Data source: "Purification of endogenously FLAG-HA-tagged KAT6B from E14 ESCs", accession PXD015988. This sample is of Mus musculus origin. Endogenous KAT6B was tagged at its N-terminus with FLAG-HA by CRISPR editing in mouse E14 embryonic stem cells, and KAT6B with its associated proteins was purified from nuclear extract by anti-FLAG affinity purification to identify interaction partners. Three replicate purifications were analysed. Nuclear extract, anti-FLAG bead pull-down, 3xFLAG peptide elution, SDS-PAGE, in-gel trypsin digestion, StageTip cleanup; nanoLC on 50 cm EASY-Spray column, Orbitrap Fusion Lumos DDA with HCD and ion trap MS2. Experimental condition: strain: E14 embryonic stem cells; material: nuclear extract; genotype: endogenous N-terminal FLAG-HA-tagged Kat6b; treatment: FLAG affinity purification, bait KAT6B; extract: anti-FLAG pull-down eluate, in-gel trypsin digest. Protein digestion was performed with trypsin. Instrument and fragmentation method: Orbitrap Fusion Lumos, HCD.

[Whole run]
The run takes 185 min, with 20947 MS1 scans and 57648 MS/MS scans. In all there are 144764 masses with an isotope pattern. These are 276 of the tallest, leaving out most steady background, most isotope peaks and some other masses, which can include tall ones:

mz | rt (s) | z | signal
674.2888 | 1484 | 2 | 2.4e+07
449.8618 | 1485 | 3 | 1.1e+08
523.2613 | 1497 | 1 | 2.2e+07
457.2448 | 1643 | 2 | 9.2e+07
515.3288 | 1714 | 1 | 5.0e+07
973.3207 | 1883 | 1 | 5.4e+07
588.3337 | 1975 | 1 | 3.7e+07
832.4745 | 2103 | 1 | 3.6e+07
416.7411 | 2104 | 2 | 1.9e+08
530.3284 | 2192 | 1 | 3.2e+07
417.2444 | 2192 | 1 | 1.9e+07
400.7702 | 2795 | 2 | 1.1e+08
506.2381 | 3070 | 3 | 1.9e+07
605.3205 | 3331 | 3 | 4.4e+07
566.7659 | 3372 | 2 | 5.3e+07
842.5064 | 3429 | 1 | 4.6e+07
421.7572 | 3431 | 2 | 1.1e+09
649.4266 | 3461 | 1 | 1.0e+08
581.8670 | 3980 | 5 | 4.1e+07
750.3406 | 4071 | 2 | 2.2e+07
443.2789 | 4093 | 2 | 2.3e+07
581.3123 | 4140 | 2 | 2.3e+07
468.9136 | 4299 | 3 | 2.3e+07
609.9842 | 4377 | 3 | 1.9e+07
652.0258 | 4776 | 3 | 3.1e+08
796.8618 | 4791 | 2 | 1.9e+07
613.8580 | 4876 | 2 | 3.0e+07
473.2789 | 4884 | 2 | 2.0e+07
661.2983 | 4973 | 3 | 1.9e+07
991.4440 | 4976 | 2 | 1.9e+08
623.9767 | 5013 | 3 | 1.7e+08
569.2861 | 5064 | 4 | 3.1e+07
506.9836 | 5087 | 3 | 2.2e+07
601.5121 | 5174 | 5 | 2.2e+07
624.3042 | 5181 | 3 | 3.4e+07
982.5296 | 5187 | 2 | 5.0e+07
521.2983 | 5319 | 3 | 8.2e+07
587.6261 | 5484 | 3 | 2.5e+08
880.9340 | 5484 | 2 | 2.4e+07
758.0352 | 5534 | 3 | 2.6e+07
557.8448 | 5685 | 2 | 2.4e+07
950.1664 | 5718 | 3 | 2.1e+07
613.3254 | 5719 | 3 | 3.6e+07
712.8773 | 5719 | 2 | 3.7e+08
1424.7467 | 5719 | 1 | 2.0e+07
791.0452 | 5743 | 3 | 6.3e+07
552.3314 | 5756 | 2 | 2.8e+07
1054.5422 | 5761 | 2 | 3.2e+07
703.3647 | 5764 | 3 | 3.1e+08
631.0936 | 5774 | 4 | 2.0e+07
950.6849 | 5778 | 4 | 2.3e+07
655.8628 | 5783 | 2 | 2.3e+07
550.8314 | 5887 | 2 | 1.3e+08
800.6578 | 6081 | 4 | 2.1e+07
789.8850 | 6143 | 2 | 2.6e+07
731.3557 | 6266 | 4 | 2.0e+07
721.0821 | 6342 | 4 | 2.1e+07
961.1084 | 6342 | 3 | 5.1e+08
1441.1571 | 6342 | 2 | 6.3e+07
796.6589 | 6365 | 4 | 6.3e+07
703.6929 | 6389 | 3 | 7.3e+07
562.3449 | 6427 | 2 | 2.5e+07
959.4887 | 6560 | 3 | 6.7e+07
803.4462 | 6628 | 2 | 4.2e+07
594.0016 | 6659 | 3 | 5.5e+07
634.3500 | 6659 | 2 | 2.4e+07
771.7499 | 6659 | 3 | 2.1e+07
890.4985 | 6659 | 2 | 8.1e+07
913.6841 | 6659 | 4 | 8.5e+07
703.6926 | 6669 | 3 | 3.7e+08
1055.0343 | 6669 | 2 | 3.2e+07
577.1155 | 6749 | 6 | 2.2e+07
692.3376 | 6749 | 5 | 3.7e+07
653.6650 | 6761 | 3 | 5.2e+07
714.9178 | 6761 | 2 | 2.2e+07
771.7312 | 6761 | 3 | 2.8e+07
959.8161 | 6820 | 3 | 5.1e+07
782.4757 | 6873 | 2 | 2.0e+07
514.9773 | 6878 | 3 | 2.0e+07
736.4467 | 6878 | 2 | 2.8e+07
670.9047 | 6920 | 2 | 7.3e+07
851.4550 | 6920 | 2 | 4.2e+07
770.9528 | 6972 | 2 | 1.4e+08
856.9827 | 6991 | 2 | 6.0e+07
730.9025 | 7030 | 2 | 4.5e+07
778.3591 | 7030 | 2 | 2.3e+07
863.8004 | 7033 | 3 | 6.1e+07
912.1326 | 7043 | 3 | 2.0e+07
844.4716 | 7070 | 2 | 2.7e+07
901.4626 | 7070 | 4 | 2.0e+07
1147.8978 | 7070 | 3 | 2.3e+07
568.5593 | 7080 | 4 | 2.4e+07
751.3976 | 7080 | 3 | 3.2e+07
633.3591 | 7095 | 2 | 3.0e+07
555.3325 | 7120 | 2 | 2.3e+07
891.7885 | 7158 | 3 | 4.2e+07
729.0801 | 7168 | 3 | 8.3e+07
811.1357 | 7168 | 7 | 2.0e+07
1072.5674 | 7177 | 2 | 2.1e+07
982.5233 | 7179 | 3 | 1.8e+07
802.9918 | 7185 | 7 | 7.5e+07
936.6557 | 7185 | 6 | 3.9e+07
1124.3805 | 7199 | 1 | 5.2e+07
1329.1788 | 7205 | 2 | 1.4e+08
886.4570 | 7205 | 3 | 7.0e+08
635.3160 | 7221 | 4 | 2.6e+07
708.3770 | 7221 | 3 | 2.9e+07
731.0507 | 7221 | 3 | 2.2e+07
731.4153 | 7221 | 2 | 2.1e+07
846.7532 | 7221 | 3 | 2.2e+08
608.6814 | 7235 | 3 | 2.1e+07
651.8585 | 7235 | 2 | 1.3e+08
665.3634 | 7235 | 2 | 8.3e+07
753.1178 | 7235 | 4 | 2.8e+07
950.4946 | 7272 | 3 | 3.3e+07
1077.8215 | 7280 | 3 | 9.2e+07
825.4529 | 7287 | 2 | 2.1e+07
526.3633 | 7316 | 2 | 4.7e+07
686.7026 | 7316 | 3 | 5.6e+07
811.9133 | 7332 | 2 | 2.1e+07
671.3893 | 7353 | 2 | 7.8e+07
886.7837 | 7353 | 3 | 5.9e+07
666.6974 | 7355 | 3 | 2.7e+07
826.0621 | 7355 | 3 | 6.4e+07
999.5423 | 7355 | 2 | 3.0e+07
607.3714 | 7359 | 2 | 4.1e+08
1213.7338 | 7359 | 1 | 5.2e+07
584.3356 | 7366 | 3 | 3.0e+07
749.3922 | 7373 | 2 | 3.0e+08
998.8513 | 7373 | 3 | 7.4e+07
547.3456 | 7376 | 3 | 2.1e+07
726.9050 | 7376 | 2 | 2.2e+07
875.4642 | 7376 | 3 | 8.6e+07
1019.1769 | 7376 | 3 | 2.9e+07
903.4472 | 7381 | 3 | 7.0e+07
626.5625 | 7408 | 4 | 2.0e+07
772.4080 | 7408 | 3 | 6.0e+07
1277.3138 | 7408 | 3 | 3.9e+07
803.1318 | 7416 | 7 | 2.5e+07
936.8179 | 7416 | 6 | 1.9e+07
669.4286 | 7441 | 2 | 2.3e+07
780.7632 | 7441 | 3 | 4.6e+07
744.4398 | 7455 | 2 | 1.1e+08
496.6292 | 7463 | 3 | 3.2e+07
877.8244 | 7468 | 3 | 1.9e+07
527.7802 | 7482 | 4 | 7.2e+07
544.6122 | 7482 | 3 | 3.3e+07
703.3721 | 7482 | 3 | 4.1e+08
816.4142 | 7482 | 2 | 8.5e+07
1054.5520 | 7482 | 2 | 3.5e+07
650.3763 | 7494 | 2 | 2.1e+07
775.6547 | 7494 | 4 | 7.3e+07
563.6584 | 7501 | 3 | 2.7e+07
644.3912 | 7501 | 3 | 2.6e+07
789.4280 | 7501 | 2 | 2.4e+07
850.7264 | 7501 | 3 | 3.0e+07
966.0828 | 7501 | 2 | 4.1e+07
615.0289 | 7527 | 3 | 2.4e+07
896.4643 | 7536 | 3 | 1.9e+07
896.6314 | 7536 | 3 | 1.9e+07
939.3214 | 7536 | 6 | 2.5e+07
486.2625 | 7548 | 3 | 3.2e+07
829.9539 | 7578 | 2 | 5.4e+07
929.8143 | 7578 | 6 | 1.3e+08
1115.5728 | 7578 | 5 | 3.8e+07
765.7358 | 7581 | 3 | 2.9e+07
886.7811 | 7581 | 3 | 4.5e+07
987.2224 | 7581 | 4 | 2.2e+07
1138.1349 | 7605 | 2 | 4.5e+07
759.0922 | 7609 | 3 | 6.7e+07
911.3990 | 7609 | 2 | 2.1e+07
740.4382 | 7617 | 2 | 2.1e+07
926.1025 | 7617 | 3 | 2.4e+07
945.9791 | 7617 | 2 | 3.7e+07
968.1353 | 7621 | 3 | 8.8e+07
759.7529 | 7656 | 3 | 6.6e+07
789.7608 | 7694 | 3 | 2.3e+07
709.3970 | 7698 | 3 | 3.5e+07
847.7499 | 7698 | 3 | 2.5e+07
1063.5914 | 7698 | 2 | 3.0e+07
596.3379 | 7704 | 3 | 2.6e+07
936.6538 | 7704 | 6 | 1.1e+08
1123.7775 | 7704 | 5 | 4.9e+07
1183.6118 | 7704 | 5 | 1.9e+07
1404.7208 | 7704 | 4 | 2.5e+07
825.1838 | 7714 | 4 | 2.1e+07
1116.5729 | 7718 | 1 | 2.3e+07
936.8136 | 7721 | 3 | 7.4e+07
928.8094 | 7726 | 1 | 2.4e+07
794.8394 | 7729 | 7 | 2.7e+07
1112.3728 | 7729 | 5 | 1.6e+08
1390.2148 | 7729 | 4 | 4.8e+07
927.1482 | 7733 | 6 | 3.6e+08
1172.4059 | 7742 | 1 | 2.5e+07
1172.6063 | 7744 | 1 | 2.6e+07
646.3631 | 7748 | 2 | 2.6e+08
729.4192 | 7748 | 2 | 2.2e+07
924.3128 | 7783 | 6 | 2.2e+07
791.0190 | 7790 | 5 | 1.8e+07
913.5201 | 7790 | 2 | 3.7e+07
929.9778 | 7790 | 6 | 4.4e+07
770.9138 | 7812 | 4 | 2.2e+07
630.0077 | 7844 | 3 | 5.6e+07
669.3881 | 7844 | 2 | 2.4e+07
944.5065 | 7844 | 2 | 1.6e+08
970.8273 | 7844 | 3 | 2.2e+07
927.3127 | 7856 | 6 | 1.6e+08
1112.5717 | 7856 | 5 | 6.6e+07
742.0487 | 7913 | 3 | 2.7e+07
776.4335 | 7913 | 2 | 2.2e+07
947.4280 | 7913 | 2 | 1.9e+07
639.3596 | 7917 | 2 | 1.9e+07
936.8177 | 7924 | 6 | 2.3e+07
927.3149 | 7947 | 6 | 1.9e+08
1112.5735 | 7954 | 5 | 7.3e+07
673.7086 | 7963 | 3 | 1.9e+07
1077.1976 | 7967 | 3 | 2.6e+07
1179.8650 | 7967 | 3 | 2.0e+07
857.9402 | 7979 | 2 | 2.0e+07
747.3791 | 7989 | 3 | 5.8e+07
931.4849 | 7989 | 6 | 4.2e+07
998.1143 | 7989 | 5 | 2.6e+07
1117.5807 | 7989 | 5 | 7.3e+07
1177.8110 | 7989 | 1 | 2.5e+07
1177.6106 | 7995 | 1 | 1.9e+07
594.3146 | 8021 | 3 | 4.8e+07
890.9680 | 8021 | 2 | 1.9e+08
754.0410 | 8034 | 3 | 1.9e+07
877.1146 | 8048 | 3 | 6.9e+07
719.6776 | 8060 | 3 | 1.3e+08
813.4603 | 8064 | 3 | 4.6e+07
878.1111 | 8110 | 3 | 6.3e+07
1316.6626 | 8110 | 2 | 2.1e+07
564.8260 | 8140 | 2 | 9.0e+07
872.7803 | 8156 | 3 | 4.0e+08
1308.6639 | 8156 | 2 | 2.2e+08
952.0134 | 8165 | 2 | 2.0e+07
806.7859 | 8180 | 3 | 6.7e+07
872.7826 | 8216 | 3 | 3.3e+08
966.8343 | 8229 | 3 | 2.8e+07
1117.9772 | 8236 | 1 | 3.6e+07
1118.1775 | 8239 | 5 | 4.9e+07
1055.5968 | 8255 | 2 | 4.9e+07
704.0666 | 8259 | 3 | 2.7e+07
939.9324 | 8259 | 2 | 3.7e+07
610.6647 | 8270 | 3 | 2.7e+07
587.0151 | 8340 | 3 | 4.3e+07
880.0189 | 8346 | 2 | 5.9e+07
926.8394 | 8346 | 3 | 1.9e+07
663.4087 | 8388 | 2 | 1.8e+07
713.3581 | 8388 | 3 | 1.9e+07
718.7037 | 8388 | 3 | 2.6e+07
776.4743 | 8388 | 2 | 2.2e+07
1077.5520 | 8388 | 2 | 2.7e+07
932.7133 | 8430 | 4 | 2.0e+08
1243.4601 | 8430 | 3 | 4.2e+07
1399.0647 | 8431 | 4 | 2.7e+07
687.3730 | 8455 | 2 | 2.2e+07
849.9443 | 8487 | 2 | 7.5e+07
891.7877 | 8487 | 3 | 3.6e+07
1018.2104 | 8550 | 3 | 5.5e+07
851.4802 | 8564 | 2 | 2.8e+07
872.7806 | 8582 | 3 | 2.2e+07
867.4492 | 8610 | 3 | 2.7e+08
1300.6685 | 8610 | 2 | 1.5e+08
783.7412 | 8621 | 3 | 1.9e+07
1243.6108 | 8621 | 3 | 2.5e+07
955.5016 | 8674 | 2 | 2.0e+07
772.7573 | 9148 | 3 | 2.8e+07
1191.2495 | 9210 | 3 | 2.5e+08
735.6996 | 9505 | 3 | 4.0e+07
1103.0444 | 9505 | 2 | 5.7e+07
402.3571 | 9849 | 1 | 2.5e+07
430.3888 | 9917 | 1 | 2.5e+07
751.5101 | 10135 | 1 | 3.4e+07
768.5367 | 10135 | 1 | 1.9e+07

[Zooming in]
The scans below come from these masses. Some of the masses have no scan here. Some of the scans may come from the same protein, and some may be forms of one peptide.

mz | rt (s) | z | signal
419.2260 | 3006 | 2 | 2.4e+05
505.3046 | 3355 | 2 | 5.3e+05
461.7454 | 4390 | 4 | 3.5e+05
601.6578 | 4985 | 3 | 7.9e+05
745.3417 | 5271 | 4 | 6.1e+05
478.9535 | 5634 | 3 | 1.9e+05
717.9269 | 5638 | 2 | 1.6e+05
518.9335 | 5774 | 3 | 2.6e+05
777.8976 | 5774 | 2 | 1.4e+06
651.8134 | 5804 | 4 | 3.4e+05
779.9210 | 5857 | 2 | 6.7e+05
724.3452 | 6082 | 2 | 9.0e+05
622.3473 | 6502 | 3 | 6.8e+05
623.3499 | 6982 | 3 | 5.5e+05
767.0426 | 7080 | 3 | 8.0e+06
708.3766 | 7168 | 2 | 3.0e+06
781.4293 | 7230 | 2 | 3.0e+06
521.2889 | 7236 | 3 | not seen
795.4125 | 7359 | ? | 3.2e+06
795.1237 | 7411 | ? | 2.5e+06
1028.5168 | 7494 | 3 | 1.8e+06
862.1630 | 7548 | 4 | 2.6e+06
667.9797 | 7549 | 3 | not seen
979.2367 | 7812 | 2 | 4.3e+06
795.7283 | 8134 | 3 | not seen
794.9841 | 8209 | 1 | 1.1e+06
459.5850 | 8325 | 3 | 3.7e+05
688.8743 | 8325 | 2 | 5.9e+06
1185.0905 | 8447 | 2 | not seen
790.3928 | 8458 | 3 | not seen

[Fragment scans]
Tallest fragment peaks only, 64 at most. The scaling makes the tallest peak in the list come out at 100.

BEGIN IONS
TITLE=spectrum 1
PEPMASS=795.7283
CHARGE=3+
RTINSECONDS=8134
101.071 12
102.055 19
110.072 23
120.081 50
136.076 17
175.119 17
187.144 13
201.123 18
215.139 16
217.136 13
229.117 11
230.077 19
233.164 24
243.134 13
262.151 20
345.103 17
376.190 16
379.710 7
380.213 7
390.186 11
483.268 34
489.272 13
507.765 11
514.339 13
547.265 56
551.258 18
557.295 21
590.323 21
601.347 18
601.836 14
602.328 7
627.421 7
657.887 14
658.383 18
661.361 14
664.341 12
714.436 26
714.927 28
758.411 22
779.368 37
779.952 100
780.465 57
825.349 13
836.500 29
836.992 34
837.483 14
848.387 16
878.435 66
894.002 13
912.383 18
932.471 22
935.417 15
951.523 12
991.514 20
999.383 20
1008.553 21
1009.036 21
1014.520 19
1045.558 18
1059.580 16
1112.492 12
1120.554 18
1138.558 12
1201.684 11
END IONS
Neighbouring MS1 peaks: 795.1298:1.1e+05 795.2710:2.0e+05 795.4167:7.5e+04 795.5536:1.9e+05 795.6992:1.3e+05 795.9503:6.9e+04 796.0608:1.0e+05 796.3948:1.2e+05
Match: FLDSNALGLTVAALSSYDPQM[Oxidation]R (prob. 90%)
Protein: Nucleolar pre-ribosomal-associated protein 1 (Urb1, Q571H0)
Peak identities: [(101.071, "immonium Q"), (120.081, "immonium F"), (136.076, "immonium Y"), (175.119, "y1"), (233.164, "a2"), (376.190, "b3"), (483.268, "y4-CH4SO"), (547.265, "y4"), (825.349, "y6"), (848.387, "y7-CH4SO"), (912.383, "y7"), (935.417, "y8-CH4SO"), (1014.520, "b10-H2O"), (1112.492, "y9")]

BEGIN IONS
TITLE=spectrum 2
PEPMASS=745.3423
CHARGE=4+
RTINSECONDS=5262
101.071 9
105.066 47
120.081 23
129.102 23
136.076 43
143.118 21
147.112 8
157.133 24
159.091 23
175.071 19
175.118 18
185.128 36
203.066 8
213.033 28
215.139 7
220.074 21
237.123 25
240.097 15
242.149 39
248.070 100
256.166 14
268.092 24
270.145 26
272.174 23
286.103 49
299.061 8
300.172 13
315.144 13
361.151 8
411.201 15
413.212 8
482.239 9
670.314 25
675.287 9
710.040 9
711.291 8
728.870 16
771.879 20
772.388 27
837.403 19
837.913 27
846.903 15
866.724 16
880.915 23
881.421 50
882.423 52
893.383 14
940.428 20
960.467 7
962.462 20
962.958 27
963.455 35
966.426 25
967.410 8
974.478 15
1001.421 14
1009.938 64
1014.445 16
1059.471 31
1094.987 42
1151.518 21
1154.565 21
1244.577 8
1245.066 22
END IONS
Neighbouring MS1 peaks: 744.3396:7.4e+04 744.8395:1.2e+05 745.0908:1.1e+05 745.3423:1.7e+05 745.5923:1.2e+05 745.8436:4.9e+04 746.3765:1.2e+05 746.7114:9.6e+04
Match: SC[Carbamidomethyl]IQWLAVSFSGREPEDENTQEHEK as its M+2 isotope (prob. 99%)
Protein: Nucleolar pre-ribosomal-associated protein 1 (Urb1, Q571H0)
Peak identities: [(101.071, "immonium Q"), (120.081, "immonium F"), (129.102, "y1-H2O"), (147.112, "y1"), (159.091, "immonium W"), (220.074, "a2"), (248.070, "b2"), (361.151, "b3"), (413.212, "y3"), (670.314, "y5"), (675.287, "b5"), (966.426, "y16++"), (1001.421, "y17-NH3++"), (1009.938, "y17++"), (1014.445, "y8"), (1059.471, "y18++"), (1094.987, "y19++"), (1151.518, "y20++"), (1244.577, "y21++")]

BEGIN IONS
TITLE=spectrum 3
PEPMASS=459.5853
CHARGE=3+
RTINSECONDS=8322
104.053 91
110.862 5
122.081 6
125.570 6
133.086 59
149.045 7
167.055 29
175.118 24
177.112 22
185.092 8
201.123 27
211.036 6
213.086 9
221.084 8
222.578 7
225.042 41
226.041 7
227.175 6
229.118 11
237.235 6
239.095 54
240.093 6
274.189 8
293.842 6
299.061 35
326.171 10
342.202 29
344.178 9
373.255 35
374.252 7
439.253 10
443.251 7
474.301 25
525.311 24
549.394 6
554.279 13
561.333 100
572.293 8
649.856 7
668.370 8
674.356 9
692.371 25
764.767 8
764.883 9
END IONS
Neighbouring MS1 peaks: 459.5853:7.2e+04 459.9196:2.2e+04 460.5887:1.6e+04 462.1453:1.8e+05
Match: ETLLDLMSTVVR (prob. 99%)
Protein: Nucleolar pre-ribosomal-associated protein 1 (Urb1, Q571H0)
Peak identities: [(104.053, "immonium M"), (175.118, "y1"), (201.123, "int. TV"), (213.086, "b2-H2O"), (227.175, "int. LL"), (229.118, "int. LD"), (274.189, "y2"), (326.171, "b3-H2O"), (342.202, "int. LLD"), (344.178, "b3"), (373.255, "y3"), (439.253, "b4-H2O"), (443.251, "int. TLLD"), (474.301, "y4"), (554.279, "b5-H2O"), (561.333, "y5"), (572.293, "b5"), (674.356, "y6-H2O"), (692.371, "y6")]

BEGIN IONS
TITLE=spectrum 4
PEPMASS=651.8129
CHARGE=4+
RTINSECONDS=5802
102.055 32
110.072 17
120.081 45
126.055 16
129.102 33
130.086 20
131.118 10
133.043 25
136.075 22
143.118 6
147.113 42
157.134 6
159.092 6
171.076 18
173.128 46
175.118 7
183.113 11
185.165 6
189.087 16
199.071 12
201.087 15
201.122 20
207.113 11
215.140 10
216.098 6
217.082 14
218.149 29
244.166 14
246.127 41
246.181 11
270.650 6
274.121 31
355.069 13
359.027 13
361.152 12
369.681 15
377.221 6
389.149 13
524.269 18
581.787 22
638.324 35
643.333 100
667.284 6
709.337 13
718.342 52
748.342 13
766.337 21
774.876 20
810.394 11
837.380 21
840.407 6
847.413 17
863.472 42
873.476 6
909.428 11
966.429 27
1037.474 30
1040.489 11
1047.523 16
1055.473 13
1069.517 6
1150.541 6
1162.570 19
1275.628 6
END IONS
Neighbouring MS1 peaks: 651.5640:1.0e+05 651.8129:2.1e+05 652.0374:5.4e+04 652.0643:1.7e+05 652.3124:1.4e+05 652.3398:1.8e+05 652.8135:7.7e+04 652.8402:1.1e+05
Match: ESPFHSVAEALC[Carbamidomethyl]LDSLNEKEEAK as its M+1 isotope (prob. 90%)
Protein: Nucleolar pre-ribosomal-associated protein 1 (Urb1, Q571H0)
Peak identities: [(102.055, "a1"), (110.072, "immonium H"), (120.081, "immonium F"), (129.102, "y1-H2O"), (130.086, "y1-NH3"), (133.043, "immonium C(cam)"), (147.113, "y1"), (189.087, "a2"), (199.071, "b2-H2O"), (201.087, "int. AE"), (201.122, "y2-NH3"), (217.082, "b2"), (218.149, "y2"), (246.127, "int. LC[Carbamidomethyl]-CO"), (274.121, "int. LC[Carbamidomethyl]"), (389.149, "int. C[Carbamidomethyl]LD"), (524.269, "y9++"), (581.787, "y10++"), (638.324, "y11++"), (667.284, "b6-H2O"), (709.337, "y12-H2O++"), (718.342, "y12++"), (766.337, "b7-H2O"), (774.876, "y13++"), (810.394, "y14++"), (837.380, "b8-H2O"), (847.413, "y7"), (966.429, "b9-H2O"), (1037.474, "b10-H2O"), (1047.523, "y9"), (1055.473, "b10"), (1150.541, "b11-H2O"), (1162.570, "y10"), (1275.628, "y11")]

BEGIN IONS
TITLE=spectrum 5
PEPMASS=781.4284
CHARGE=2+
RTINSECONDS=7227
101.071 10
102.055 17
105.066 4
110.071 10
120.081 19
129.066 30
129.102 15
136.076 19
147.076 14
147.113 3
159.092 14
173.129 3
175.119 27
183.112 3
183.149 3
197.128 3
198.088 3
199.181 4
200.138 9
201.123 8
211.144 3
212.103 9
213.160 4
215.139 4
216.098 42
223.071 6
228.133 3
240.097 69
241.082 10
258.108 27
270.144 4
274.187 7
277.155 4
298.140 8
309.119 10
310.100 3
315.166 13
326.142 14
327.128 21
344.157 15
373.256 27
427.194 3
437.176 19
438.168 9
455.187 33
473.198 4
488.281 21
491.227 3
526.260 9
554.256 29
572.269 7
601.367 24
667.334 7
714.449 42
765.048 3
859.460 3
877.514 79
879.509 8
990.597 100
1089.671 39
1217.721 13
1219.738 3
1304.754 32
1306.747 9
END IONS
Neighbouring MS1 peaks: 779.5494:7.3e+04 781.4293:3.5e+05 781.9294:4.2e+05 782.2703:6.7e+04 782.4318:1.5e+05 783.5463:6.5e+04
Match: EQSQVLYLLDVVR (prob. 99%)
Protein: Nucleolar pre-ribosomal-associated protein 1 (Urb1, Q571H0)
Peak identities: [(101.071, "immonium Q"), (102.055, "a1"), (136.076, "immonium Y"), (175.119, "y1"), (198.088, "int. QS-H2O"), (200.138, "int. QV-CO"), (213.160, "int. VL"), (216.098, "int. QS"), (228.133, "int. QV"), (240.097, "b2-H2O"), (241.082, "b2-NH3"), (258.108, "b2"), (274.187, "y2"), (277.155, "int. LY"), (315.166, "int. SQV"), (327.128, "b3-H2O"), (344.157, "int. QSQ"), (373.256, "y3"), (455.187, "b4-H2O"), (473.198, "b4"), (488.281, "y4"), (554.256, "b5-H2O"), (572.269, "b5"), (601.367, "y5"), (667.334, "b6-H2O"), (714.449, "y6"), (877.514, "y7"), (990.597, "y8"), (1089.671, "y9"), (1217.721, "y10"), (1304.754, "y11")]

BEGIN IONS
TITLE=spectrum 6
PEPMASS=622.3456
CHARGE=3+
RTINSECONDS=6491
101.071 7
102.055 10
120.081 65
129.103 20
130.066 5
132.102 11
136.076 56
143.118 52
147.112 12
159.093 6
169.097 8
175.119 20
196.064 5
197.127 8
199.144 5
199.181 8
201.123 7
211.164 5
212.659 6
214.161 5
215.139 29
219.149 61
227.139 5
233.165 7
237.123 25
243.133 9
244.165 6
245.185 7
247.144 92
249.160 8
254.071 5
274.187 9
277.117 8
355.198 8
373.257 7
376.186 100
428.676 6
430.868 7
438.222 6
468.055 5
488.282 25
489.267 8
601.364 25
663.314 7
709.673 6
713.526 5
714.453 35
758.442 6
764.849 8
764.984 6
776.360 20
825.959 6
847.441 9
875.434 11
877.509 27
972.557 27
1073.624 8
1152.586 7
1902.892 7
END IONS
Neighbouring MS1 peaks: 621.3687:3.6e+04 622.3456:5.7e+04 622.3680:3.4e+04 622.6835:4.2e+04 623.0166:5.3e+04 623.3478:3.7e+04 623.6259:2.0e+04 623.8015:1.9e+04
Relative to scan 5, the neutral mass is about 303.17 Da heavier. Shared peaks include scan 5's y1, y2, y3, y4, y5, y6 and y7. Moved by the same mass: scan 5's b4 to 776.360 (b6 here), b5 to 875.434 (b7 here).
Match: FREQSQVLYLLDVVR (prob. 99%)
Protein: Nucleolar pre-ribosomal-associated protein 1 (Urb1, Q571H0)
Peak identities: [(101.071, "immonium Q"), (102.055, "immonium E"), (120.081, "immonium F"), (136.076, "immonium Y"), (175.119, "y1"), (274.187, "y2"), (373.257, "y3"), (438.222, "b7++"), (488.282, "y4"), (601.364, "y5"), (714.453, "y6"), (776.360, "b6"), (847.441, "a7"), (875.434, "b7"), (877.509, "y7")]

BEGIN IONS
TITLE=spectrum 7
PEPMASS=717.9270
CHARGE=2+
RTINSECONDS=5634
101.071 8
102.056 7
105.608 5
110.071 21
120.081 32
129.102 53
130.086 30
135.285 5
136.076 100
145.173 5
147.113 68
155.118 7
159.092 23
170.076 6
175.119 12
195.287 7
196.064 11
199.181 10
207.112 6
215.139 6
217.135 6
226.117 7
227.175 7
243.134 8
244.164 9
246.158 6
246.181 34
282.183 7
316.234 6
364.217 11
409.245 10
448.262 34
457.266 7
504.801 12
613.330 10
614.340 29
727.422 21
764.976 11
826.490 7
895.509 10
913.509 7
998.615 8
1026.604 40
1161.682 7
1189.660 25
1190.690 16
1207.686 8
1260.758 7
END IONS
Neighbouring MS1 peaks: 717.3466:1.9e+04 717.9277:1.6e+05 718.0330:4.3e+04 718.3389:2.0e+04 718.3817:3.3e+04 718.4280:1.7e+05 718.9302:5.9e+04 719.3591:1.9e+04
Match: RAPAAFLVSLYVK (prob. 99%)
Protein: Nucleolar pre-ribosomal-associated protein 1 (Urb1, Q571H0)
Peak identities: [(120.081, "immonium F"), (129.102, "y1-H2O"), (130.086, "y1-NH3"), (136.076, "immonium Y"), (147.113, "y1"), (246.181, "y2"), (364.217, "b7++"), (409.245, "y3"), (448.262, "b9-H2O++"), (457.266, "b9++"), (504.801, "b10-H2O++"), (614.340, "b6"), (727.422, "b7"), (826.490, "b8"), (895.509, "b9-H2O"), (913.509, "b9"), (998.615, "a10"), (1026.604, "b10"), (1161.682, "a11"), (1189.660, "b11"), (1190.690, "y11-NH3"), (1207.686, "y11")]

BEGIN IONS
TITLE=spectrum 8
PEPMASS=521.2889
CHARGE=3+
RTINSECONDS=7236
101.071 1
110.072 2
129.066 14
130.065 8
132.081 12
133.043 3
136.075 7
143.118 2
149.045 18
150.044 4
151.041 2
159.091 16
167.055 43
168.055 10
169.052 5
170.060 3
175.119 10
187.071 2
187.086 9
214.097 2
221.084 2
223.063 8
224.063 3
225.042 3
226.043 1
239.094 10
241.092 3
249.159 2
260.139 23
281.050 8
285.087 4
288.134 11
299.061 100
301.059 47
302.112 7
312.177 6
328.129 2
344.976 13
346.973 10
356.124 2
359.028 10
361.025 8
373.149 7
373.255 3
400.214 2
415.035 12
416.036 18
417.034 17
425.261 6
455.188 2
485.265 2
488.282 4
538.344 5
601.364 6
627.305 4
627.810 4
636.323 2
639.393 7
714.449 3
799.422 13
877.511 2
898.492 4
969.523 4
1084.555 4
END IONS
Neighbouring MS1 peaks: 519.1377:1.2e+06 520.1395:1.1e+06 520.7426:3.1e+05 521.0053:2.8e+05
Same neutral mass as scan 5, at another charge and at about the same time. Recurring here: scan 5's y1, y3, y4, y5, y6 and y7.
Match: EQSQVLYLLDVVR (prob. 90%)
Protein: Nucleolar pre-ribosomal-associated protein 1 (Urb1, Q571H0)
Peak identities: [(101.071, "immonium Q"), (136.075, "immonium Y"), (175.119, "y1"), (373.255, "y3"), (455.188, "b4-H2O"), (488.282, "y4"), (601.364, "y5"), (714.449, "y6"), (877.511, "y7")]

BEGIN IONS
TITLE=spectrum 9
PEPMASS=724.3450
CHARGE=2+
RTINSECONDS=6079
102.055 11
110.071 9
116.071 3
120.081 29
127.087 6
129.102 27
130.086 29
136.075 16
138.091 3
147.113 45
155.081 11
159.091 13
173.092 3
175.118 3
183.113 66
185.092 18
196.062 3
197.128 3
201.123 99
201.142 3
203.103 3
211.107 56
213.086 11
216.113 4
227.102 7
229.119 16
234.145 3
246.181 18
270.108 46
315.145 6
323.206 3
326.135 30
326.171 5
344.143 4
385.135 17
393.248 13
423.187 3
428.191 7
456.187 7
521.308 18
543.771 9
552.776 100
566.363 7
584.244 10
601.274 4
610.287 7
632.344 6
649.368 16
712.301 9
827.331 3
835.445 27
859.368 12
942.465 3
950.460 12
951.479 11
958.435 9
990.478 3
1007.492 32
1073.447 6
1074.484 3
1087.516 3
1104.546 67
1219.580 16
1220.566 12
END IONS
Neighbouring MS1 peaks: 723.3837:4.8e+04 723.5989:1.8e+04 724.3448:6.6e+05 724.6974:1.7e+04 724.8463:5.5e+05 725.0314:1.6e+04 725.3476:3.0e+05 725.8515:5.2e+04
Match: EVDPGDWQQFVK (prob. 99%)
Protein: Nucleolar pre-ribosomal-associated protein 1 (Urb1, Q571H0)
Peak identities: [(102.055, "a1"), (120.081, "immonium F"), (127.087, "int. PG-CO"), (129.102, "y1-H2O"), (130.086, "y1-NH3"), (147.113, "y1"), (155.081, "int. PG"), (159.091, "immonium W"), (185.092, "int. DP-CO"), (201.123, "a2"), (211.107, "b2-H2O"), (213.086, "int. DP"), (229.119, "b2"), (246.181, "y2"), (270.108, "int. DPG"), (315.145, "int. WQ"), (326.135, "b3-H2O"), (344.143, "b3"), (385.135, "int. DPGD"), (393.248, "y3"), (423.187, "b4-H2O"), (456.187, "int. PGDW"), (521.308, "y4"), (543.771, "y9-H2O++"), (552.776, "y9++"), (584.244, "int. PGDWQ"), (610.287, "y10++"), (632.344, "y5-NH3"), (649.368, "y5"), (712.301, "int. PGDWQQ"), (835.445, "y6"), (950.460, "y7"), (990.478, "y8-NH3"), (1007.492, "y8"), (1087.516, "y9-NH3"), (1104.546, "y9"), (1219.580, "y10")]

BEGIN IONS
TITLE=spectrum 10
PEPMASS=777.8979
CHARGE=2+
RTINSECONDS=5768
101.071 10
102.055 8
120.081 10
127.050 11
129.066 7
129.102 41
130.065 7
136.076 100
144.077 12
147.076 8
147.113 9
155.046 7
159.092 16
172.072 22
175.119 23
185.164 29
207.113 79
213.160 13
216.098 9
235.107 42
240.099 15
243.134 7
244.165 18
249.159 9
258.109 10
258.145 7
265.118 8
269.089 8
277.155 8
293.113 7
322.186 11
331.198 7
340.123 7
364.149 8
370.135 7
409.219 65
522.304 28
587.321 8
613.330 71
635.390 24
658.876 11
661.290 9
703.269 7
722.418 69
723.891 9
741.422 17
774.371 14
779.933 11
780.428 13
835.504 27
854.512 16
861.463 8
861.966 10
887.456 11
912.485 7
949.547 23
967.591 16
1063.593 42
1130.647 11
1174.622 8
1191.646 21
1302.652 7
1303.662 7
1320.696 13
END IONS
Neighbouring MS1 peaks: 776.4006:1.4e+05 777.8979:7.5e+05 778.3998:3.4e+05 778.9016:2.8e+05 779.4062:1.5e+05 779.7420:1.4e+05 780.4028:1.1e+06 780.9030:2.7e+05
Match: AYEQNNLSLISFR (prob. 99%)
Protein: Nucleolar pre-ribosomal-associated protein 1 (Urb1, Q571H0)
Peak identities: [(101.071, "immonium Q"), (102.055, "immonium E"), (120.081, "immonium F"), (136.076, "immonium Y"), (175.119, "y1"), (207.113, "a2"), (235.107, "b2"), (240.099, "int. EQ-H2O"), (258.109, "int. EQ"), (265.118, "int. YE-CO"), (293.113, "int. YE"), (322.186, "y2"), (364.149, "b3"), (409.219, "y3"), (522.304, "y4"), (587.321, "y10-H2O++"), (635.390, "y5"), (703.269, "b6-NH3"), (722.418, "y6"), (835.504, "y7"), (949.547, "y8"), (1063.593, "y9"), (1174.622, "y10-NH3"), (1191.646, "y10"), (1303.662, "y11-NH3"), (1320.696, "y11")]

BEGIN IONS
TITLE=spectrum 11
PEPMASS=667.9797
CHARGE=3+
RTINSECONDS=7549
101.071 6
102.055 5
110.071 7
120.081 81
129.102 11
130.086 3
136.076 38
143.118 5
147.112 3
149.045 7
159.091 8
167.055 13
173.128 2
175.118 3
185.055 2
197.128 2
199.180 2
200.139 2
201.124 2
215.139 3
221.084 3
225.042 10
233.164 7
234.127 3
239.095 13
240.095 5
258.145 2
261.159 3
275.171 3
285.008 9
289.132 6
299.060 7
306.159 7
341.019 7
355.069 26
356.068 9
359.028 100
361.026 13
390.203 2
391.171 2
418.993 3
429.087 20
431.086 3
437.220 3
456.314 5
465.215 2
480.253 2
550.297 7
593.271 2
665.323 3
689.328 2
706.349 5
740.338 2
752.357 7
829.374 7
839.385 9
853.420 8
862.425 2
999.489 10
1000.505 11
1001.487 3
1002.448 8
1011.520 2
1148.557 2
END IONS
Match: LPGFYQFFYSSDFQQK (prob. 90%)
Protein: Nucleolar pre-ribosomal-associated protein 1 (Urb1, Q571H0)
Peak identities: [(101.071, "immonium Q"), (120.081, "immonium F"), (129.102, "y1-H2O"), (130.086, "y1-NH3"), (136.076, "immonium Y"), (147.112, "y1"), (258.145, "y2-NH3"), (275.171, "y2"), (465.215, "int. PGFY"), (550.297, "y4"), (593.271, "int. PGFYQ"), (665.323, "y5"), (689.328, "b6-NH3"), (706.349, "b6"), (740.338, "int. PGFYQF"), (752.357, "y6"), (839.385, "y7"), (853.420, "b7"), (1002.448, "y8")]

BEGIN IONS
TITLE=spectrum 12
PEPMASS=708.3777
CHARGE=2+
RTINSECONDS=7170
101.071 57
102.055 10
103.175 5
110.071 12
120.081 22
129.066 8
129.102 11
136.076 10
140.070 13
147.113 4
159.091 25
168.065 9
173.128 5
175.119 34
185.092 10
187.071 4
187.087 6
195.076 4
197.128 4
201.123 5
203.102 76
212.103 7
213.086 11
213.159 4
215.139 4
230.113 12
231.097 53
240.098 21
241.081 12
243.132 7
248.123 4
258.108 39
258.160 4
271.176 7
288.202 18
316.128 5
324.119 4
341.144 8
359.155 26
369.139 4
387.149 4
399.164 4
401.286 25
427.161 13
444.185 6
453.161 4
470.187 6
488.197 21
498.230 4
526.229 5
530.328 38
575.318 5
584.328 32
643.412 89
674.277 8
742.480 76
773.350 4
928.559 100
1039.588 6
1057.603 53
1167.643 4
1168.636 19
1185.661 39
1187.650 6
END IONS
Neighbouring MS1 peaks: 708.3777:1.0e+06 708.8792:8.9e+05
Match: TEQEWVLEILR (prob. 99%)
Protein: Nucleolar pre-ribosomal-associated protein 1 (Urb1, Q571H0)
Peak identities: [(101.071, "immonium Q"), (102.055, "immonium E"), (159.091, "immonium W"), (175.119, "y1"), (203.102, "a2"), (213.086, "b2-H2O"), (213.159, "int. VL"), (215.139, "int. LE-CO"), (230.113, "int. EQ-CO"), (231.097, "b2"), (240.098, "int. EQ-H2O"), (243.132, "int. LE"), (258.108, "int. EQ"), (271.176, "y2-NH3"), (288.202, "y2"), (316.128, "int. EW"), (341.144, "b3-H2O"), (359.155, "b3"), (369.139, "int. EQE-H2O"), (387.149, "int. EQE"), (401.286, "y3"), (444.185, "int. QEW"), (470.187, "b4-H2O"), (488.197, "b4"), (530.328, "y4"), (584.328, "y9-H2O++"), (643.412, "y5"), (674.277, "b5"), (742.480, "y6"), (773.350, "b6"), (928.559, "y7"), (1039.588, "y8-H2O"), (1057.603, "y8"), (1167.643, "y9-H2O"), (1168.636, "y9-NH3"), (1185.661, "y9")]

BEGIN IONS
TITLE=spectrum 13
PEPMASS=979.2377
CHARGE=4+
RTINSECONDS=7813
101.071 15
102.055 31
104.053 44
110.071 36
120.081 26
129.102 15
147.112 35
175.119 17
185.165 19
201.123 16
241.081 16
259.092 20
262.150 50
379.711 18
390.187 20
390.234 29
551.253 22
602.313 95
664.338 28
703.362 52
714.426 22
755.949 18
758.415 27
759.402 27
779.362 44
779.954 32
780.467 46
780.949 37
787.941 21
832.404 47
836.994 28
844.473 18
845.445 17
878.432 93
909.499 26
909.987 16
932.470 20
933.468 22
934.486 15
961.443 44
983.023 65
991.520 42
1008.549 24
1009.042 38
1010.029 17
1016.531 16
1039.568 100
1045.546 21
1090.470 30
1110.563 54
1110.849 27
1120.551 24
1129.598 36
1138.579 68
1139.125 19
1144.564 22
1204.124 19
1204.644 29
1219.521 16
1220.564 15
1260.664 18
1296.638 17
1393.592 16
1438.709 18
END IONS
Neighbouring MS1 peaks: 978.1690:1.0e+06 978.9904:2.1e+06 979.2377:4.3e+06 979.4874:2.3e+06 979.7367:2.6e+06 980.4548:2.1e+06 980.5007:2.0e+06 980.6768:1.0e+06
Match: LVQLSVVHMMLTQHSLFLPTMLSSEEEETPDSGVK as its M+1 isotope (prob. 90%)
Protein: Nucleolar pre-ribosomal-associated protein 1 (Urb1, Q571H0)
Peak identities: [(101.071, "immonium Q"), (102.055, "immonium E"), (104.053, "immonium M"), (110.071, "immonium H"), (120.081, "immonium F"), (129.102, "y1-H2O"), (147.112, "y1"), (185.165, "a2"), (390.234, "y4"), (602.313, "y6"), (703.362, "y7"), (759.402, "b20+++"), (832.404, "y8"), (909.499, "b16++"), (961.443, "y9"), (983.023, "b17++"), (1039.568, "b18++"), (1090.470, "y10"), (1129.598, "b20-H2O++"), (1204.124, "b21++"), (1219.521, "y11"), (1260.664, "b22++"), (1393.592, "y13")]

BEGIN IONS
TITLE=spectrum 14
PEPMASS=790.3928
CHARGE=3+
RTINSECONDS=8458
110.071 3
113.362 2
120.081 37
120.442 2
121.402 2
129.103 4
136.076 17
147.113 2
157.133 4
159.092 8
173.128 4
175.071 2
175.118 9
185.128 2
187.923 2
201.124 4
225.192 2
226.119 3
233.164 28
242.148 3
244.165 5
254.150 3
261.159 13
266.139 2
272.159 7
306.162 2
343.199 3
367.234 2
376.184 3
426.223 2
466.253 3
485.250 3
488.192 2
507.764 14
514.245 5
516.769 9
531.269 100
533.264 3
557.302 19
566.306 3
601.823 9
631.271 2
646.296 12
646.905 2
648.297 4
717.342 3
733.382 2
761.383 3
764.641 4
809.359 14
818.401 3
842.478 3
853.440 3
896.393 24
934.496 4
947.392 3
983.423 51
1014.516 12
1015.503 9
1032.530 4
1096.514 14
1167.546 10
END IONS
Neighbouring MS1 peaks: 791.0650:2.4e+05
Relative to scan 1, the neutral mass is about 16.01 Da lighter. Shared peaks include that scan's b3 and y1. Shifted by that mass: scan 1's y4 to 531.269, y6 to 809.359, y7 to 896.393.
Match: FLDSNALGLTVAALSSYDPQMR (prob. 90%)
Protein: Nucleolar pre-ribosomal-associated protein 1 (Urb1, Q571H0)
Peak identities: [(120.081, "immonium F"), (136.076, "immonium Y"), (157.133, "int. AL-CO"), (173.128, "int. TV-CO"), (175.071, "int. SS"), (175.118, "y1"), (185.128, "int. AL"), (201.124, "int. TV"), (226.119, "int. PQ"), (233.164, "a2"), (242.148, "int. ALG"), (254.150, "int. GLT-H2O"), (261.159, "b2"), (266.139, "y4++"), (272.159, "int. GLT"), (306.162, "y2"), (343.199, "int. TVAA"), (376.184, "b3"), (514.245, "y4-NH3"), (531.269, "y4"), (631.271, "b6-NH3"), (646.296, "y5"), (648.297, "b6"), (733.382, "a7"), (761.383, "b7"), (809.359, "y6"), (818.401, "b8"), (896.393, "y7"), (983.423, "y8"), (1014.516, "b10-H2O"), (1015.503, "b10-NH3"), (1032.530, "b10"), (1096.514, "y9"), (1167.546, "y10")]

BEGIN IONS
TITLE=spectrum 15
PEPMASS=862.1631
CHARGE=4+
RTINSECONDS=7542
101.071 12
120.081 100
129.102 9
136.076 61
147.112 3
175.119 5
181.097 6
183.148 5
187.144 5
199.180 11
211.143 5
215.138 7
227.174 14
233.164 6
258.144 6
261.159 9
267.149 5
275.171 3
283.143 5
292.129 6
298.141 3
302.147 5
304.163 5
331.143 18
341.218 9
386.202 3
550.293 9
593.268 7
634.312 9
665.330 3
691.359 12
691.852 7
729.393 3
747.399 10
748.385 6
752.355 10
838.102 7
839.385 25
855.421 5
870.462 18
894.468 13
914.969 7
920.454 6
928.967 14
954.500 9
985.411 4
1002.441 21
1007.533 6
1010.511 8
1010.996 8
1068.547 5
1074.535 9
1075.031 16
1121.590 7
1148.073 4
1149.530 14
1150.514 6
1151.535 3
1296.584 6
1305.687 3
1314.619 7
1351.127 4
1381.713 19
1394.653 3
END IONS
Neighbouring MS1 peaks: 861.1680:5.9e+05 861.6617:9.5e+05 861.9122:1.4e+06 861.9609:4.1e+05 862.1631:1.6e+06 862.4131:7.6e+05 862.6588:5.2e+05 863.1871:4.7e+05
Match: FLLSHENLNMDKLPGFYQFFYSSDFQQK as its M+2 isotope (prob. 98%)
Protein: Nucleolar pre-ribosomal-associated protein 1 (Urb1, Q571H0)
Peak identities: [(101.071, "immonium Q"), (120.081, "immonium F"), (129.102, "y1-H2O"), (136.076, "immonium Y"), (147.112, "y1"), (183.148, "int. LP-CO"), (199.180, "int. LL-CO"), (211.143, "int. LP"), (227.174, "int. LL"), (233.164, "a2"), (258.144, "y2-NH3"), (261.159, "b2"), (275.171, "y2"), (292.129, "int. YQ"), (302.147, "int. PGF"), (386.202, "y3-NH3"), (550.293, "y4"), (593.268, "int. PGFYQ"), (665.330, "y5"), (752.355, "y6"), (839.385, "y7"), (855.421, "b15++"), (920.454, "b16-NH3++"), (928.967, "b16++"), (954.500, "b8"), (985.411, "y8-NH3"), (1002.441, "y8"), (1010.511, "b17++"), (1068.547, "b9"), (1074.535, "b18++"), (1075.031, "b18++ 13C"), (1148.073, "b19++"), (1149.530, "y9"), (1296.584, "y10"), (1314.619, "b11")]

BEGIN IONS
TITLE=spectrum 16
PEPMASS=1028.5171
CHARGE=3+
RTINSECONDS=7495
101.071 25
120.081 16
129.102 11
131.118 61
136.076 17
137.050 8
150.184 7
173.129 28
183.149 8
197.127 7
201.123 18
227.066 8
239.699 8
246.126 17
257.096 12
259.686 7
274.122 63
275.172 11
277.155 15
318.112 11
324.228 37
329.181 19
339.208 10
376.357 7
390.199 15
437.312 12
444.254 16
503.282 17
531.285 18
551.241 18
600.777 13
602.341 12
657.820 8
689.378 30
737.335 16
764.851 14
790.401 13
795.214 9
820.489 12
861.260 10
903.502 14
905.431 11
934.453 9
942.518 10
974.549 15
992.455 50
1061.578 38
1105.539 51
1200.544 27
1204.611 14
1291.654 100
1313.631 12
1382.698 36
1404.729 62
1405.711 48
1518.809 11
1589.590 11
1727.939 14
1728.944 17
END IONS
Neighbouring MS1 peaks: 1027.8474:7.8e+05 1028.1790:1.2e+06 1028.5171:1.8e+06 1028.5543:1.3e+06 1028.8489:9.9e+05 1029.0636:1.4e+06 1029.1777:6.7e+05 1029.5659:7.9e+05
Match: LC[Carbamidomethyl]PSVC[Carbamidomethyl]QSSHFAVLLGTYSATLSVLDQK as its M+2 isotope (prob. 90%)
Protein: Nucleolar pre-ribosomal-associated protein 1 (Urb1, Q571H0)
Peak identities: [(101.071, "immonium Q"), (120.081, "immonium F"), (129.102, "y1-H2O"), (136.076, "immonium Y"), (246.126, "a2"), (274.122, "b2"), (275.172, "y2"), (390.199, "y3"), (503.282, "y4"), (531.285, "y10++"), (602.341, "y5"), (689.378, "y6"), (737.335, "b13++"), (903.502, "y8"), (974.549, "y9"), (1061.578, "y10"), (1382.698, "y13"), (1404.729, "y26++")]

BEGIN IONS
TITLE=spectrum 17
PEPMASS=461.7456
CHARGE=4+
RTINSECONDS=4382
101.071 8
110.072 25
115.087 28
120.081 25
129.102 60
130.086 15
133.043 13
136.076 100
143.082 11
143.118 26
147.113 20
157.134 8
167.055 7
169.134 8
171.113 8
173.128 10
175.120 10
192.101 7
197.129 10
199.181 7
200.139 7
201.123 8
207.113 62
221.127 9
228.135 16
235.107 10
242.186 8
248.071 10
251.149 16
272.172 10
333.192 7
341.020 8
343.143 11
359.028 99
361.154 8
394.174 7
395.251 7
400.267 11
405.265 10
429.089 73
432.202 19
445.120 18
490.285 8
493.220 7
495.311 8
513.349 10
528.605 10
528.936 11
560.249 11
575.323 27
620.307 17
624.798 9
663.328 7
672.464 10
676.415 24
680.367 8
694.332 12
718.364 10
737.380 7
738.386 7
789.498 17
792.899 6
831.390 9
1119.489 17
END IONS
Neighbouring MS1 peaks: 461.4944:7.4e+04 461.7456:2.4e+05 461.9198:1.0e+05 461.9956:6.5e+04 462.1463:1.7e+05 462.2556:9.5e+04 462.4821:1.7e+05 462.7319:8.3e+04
Match: AAVQILKPEEHMYWK as its M+1 isotope (prob. 80%)
Protein: Nucleolar pre-ribosomal-associated protein 1 (Urb1, Q571H0), if the peptide is right
Peak identities: [(101.071, "immonium Q"), (110.072, "immonium H"), (115.087, "a2"), (129.102, "y1-H2O"), (130.086, "y1-NH3"), (136.076, "immonium Y"), (143.082, "b2"), (147.113, "y1"), (333.192, "y2"), (560.249, "y8++"), (737.380, "y11++"), (792.899, "y12-NH3++"), (1119.489, "y8")]

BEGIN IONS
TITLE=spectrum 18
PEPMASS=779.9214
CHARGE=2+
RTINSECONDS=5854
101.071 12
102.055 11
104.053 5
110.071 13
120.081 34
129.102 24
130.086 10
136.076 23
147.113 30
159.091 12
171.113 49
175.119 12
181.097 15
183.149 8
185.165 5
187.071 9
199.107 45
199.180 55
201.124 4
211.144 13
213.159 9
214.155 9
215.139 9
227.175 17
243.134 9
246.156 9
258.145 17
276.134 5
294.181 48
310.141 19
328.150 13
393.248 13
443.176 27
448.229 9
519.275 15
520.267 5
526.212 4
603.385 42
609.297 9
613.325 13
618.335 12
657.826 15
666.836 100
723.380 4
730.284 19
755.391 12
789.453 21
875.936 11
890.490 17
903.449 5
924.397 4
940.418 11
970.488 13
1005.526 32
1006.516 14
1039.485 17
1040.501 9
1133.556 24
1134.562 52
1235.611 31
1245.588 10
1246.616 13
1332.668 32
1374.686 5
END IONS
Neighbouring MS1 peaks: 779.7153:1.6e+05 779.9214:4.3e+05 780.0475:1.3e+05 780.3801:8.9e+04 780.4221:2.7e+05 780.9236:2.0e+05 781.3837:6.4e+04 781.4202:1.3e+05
Match: LLPTEDTGEPLVFK (prob. 99%)
Protein: Nucleolar pre-ribosomal-associated protein 1 (Urb1, Q571H0)
Peak identities: [(102.055, "immonium E"), (120.081, "immonium F"), (129.102, "y1-H2O"), (130.086, "y1-NH3"), (147.113, "y1"), (171.113, "int. PT-CO"), (181.097, "int. PT-H2O"), (183.149, "int. LP-CO"), (185.165, "int. LV-CO"), (187.071, "int. GE"), (199.107, "int. PT"), (199.180, "a2"), (211.144, "int. LP"), (213.159, "int. LV"), (227.175, "b2"), (294.181, "y2"), (310.141, "int. PTE-H2O"), (328.150, "int. PTE"), (393.248, "y3"), (443.176, "int. PTED"), (603.385, "y5"), (609.297, "y11-H2O++"), (657.826, "y12-H2O++"), (666.836, "y12++"), (723.380, "y13++"), (789.453, "y7"), (890.490, "y8"), (1005.526, "y9"), (1134.562, "y10"), (1235.611, "y11"), (1332.668, "y12")]
Likely co-fragmented peptide: SGLEEATFQQIYSQHVALC[Carbamidomethyl]R/3 at m/z 779.71, with y1 175.119, b3 258.145, y5 618.335, y6 755.391, y8 970.488, y9 1133.556, y11 1374.686

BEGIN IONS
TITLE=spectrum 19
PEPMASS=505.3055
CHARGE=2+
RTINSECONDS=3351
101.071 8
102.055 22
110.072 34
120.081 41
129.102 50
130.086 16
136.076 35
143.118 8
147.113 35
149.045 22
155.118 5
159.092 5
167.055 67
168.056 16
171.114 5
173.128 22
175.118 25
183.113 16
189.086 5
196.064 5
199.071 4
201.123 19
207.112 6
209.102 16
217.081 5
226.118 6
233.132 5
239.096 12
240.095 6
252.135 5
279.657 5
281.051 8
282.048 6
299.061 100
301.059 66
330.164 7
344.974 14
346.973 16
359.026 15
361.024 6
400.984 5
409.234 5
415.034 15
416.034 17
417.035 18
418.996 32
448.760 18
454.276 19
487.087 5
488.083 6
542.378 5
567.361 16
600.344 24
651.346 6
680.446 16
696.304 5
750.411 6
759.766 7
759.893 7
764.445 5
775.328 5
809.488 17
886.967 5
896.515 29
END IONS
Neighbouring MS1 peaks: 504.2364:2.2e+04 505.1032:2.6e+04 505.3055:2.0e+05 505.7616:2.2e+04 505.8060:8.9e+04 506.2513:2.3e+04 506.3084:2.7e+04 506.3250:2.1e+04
Match: LSELLHAVK (prob. 99%)
Protein: Nucleolar pre-ribosomal-associated protein 1 (Urb1, Q571H0)
Peak identities: [(102.055, "immonium E"), (110.072, "immonium H"), (129.102, "y1-H2O"), (130.086, "y1-NH3"), (147.113, "y1"), (173.128, "a2"), (183.113, "b2-H2O"), (201.123, "b2"), (330.164, "b3"), (448.760, "y8++"), (454.276, "y4"), (567.361, "y5"), (680.446, "y6"), (809.488, "y7"), (896.515, "y8")]

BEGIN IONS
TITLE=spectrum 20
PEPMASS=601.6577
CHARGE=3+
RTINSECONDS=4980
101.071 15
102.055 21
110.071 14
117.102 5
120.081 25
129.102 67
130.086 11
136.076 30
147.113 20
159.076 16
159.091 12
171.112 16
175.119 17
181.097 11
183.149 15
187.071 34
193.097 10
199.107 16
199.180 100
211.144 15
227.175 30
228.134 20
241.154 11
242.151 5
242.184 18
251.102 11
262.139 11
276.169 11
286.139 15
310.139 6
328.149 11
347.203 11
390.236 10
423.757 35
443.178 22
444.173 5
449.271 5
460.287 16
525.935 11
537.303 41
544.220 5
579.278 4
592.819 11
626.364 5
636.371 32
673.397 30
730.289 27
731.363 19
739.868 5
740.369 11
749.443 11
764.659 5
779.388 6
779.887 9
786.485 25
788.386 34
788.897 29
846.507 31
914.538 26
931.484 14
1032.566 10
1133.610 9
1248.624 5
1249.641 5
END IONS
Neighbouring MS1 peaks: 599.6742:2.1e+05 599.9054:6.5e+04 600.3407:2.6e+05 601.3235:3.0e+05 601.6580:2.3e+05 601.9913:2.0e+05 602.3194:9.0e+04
Match: LLPTEDTGEPLVFKDK as its M+1 isotope (prob. 99%)
Protein: Nucleolar pre-ribosomal-associated protein 1 (Urb1, Q571H0)
Peak identities: [(102.055, "immonium E"), (120.081, "immonium F"), (129.102, "y1-H2O"), (130.086, "y1-NH3"), (147.113, "y1"), (199.180, "a2"), (227.175, "b2"), (262.139, "y2"), (310.139, "int. PTE-H2O"), (328.149, "int. PTE"), (390.236, "y3"), (423.757, "y7++"), (443.178, "int. PTED"), (525.935, "y14+++"), (537.303, "y4"), (544.220, "int. PTEDT"), (636.371, "y5"), (731.363, "y13-NH3++"), (739.868, "y13++"), (740.369, "y13++ 13C"), (749.443, "y6"), (779.388, "y14-H2O++"), (779.887, "y14-NH3++"), (788.386, "y14++"), (846.507, "y7"), (1032.566, "y9"), (1133.610, "y10"), (1248.624, "y11")]

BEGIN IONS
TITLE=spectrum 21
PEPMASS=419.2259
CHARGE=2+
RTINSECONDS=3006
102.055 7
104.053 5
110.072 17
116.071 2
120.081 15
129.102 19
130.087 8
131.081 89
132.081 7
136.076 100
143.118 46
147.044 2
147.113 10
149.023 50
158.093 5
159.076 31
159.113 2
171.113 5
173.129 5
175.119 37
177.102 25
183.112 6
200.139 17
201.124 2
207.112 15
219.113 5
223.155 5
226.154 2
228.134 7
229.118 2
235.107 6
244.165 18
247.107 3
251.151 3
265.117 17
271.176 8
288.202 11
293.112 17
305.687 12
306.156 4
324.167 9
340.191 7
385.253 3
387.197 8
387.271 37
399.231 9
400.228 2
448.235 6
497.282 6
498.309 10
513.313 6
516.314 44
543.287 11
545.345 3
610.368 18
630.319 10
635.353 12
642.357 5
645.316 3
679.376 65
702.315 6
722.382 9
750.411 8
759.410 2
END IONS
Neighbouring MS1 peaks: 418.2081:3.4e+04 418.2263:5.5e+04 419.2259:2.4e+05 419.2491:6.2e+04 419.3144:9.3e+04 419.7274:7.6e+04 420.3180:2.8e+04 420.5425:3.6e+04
Match: SAYEVIR (prob. 99%)
Protein: Nucleolar pre-ribosomal-associated protein 1 (Urb1, Q571H0)
Peak identities: [(102.055, "immonium E"), (131.081, "a2"), (136.076, "immonium Y"), (158.093, "y1-NH3"), (159.076, "b2"), (175.119, "y1"), (201.124, "int. EV-CO"), (207.112, "int. AY-CO"), (229.118, "int. EV"), (235.107, "int. AY"), (265.117, "int. YE-CO"), (271.176, "y2-NH3"), (288.202, "y2"), (293.112, "int. YE"), (340.191, "y5++"), (387.271, "y3"), (498.309, "y4-H2O"), (516.314, "y4"), (645.316, "b6-H2O"), (679.376, "y5"), (750.411, "y6")]

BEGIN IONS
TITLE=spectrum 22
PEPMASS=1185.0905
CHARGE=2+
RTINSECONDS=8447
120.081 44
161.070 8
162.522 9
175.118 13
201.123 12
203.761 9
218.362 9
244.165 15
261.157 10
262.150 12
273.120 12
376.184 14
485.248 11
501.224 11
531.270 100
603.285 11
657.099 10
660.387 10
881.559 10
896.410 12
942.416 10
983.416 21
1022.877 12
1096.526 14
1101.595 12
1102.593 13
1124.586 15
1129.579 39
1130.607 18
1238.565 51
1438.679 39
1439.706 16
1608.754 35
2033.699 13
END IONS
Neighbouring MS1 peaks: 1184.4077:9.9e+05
The same neutral mass as scan 14, at another charge and at about the same time. Shared peaks include scan 14's b2, b3, y1, y4, y7, y8 and y9.
Match: FLDSNALGLTVAALSSYDPQMR (prob. 90%)
Protein: Nucleolar pre-ribosomal-associated protein 1 (Urb1, Q571H0)
Peak identities: [(120.081, "immonium F"), (175.118, "y1"), (201.123, "int. TV"), (261.157, "b2"), (273.120, "int. SNA"), (376.184, "b3"), (531.270, "y4"), (896.410, "y7"), (983.416, "y8"), (1096.526, "y9"), (1238.565, "y11"), (1438.679, "y13")]

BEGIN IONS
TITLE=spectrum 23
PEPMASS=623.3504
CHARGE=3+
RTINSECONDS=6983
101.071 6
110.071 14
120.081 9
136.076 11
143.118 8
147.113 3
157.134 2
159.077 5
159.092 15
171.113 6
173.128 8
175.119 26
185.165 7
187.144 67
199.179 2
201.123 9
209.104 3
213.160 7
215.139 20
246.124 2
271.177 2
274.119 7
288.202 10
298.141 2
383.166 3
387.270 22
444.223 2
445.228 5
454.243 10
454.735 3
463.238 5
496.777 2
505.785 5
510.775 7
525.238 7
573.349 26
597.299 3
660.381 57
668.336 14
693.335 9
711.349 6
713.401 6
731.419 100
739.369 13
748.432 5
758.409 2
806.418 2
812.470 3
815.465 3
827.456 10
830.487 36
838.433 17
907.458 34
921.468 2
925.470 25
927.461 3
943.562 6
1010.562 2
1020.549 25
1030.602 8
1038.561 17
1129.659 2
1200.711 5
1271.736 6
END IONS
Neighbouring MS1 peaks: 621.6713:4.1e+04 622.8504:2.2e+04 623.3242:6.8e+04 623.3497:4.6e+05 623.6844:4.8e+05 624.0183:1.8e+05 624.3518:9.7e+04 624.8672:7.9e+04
Match: TLSSAHAAVSLVASWVLR (prob. 99%)
Protein: Nucleolar pre-ribosomal-associated protein 1 (Urb1, Q571H0)
Peak identities: [(110.071, "immonium H"), (143.118, "int. AV-CO"), (159.077, "int. SA"), (159.092, "immonium W"), (171.113, "int. AV"), (173.128, "int. LS-CO"), (175.119, "y1"), (185.165, "int. LV-CO"), (187.144, "a2"), (201.123, "int. LS"), (209.104, "int. AH"), (213.160, "int. LV"), (215.139, "b2"), (246.124, "int. SW-CO"), (271.177, "y2-NH3"), (274.119, "int. SW"), (288.202, "y2"), (383.166, "int. SSAH"), (387.270, "y3"), (444.223, "int. VASW"), (463.238, "b10++"), (510.775, "b11-H2O++"), (573.349, "y4"), (597.299, "b6"), (660.381, "y5"), (668.336, "b7"), (713.401, "y6-H2O"), (731.419, "y6"), (739.369, "b8"), (812.470, "y7-H2O"), (827.456, "y16++"), (830.487, "y7"), (838.433, "b9"), (907.458, "b10-H2O"), (925.470, "b10"), (943.562, "y8"), (1010.562, "a11"), (1020.549, "b11-H2O"), (1030.602, "y9"), (1038.561, "b11"), (1129.659, "y10"), (1200.711, "y11"), (1271.736, "y12")]

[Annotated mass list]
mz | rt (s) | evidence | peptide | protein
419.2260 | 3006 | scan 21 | SAYEVIR | Urb1
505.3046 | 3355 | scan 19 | LSELLHAVK | Urb1
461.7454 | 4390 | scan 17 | AAVQILKPEEHMYWK as its M+1 isotope (uncertain) | Urb1, if the peptide is right
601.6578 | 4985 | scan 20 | LLPTEDTGEPLVFKDK as its M+1 isotope | Urb1
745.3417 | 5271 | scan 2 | SC[Carbamidomethyl]IQWLAVSFSGREPEDENTQEHEK as its M+2 isotope | Urb1
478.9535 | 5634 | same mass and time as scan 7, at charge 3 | RAPAAFLVSLYVK | Urb1
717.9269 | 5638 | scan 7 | RAPAAFLVSLYVK | Urb1
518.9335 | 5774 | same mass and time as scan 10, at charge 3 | AYEQNNLSLISFR | Urb1
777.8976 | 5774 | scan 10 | AYEQNNLSLISFR | Urb1
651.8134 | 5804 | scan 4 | ESPFHSVAEALC[Carbamidomethyl]LDSLNEKEEAK as its M+1 isotope | Urb1
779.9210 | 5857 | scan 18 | LLPTEDTGEPLVFK | Urb1
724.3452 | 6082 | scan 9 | EVDPGDWQQFVK | Urb1
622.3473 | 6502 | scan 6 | FREQSQVLYLLDVVR | Urb1
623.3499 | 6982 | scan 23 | TLSSAHAAVSLVASWVLR | Urb1
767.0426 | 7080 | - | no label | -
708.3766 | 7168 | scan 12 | TEQEWVLEILR | Urb1
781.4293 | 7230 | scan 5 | EQSQVLYLLDVVR | Urb1
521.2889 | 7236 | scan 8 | EQSQVLYLLDVVR | Urb1
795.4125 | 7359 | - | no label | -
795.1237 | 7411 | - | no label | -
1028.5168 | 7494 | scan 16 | LC[Carbamidomethyl]PSVC[Carbamidomethyl]QSSHFAVLLGTYSATLSVLDQK as its M+2 isotope | Urb1
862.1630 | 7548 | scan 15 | FLLSHENLNMDKLPGFYQFFYSSDFQQK as its M+2 isotope | Urb1
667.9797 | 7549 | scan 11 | LPGFYQFFYSSDFQQK | Urb1
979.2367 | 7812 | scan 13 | LVQLSVVHMMLTQHSLFLPTMLSSEEEETPDSGVK as its M+1 isotope | Urb1
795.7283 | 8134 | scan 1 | FLDSNALGLTVAALSSYDPQM[Oxidation]R | Urb1
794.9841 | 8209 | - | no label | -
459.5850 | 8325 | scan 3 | ETLLDLMSTVVR | Urb1
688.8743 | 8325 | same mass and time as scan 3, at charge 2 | ETLLDLMSTVVR | Urb1
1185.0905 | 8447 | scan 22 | FLDSNALGLTVAALSSYDPQMR | Urb1
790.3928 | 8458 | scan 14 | FLDSNALGLTVAALSSYDPQMR | Urb1

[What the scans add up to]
- Scans 1, 2, 3, 4, 5, 6, 7, 8, 9, 10, 11, 12, 13, 14, 15, 16, 18, 19, 20, 21, 22 and 23: 19 peptides of Nucleolar pre-ribosomal-associated protein 1 (Urb1, Q571H0). These scans cover residues 1382-1406, 1412-1432, 1466-1540, 1547-1559, 1612-1627, 1661-1682, 1701-1715, 1754-1792, 1843-1849, 2088-2105 and 2187-2222 of its 2274 residues. Scan 17 may belong here too.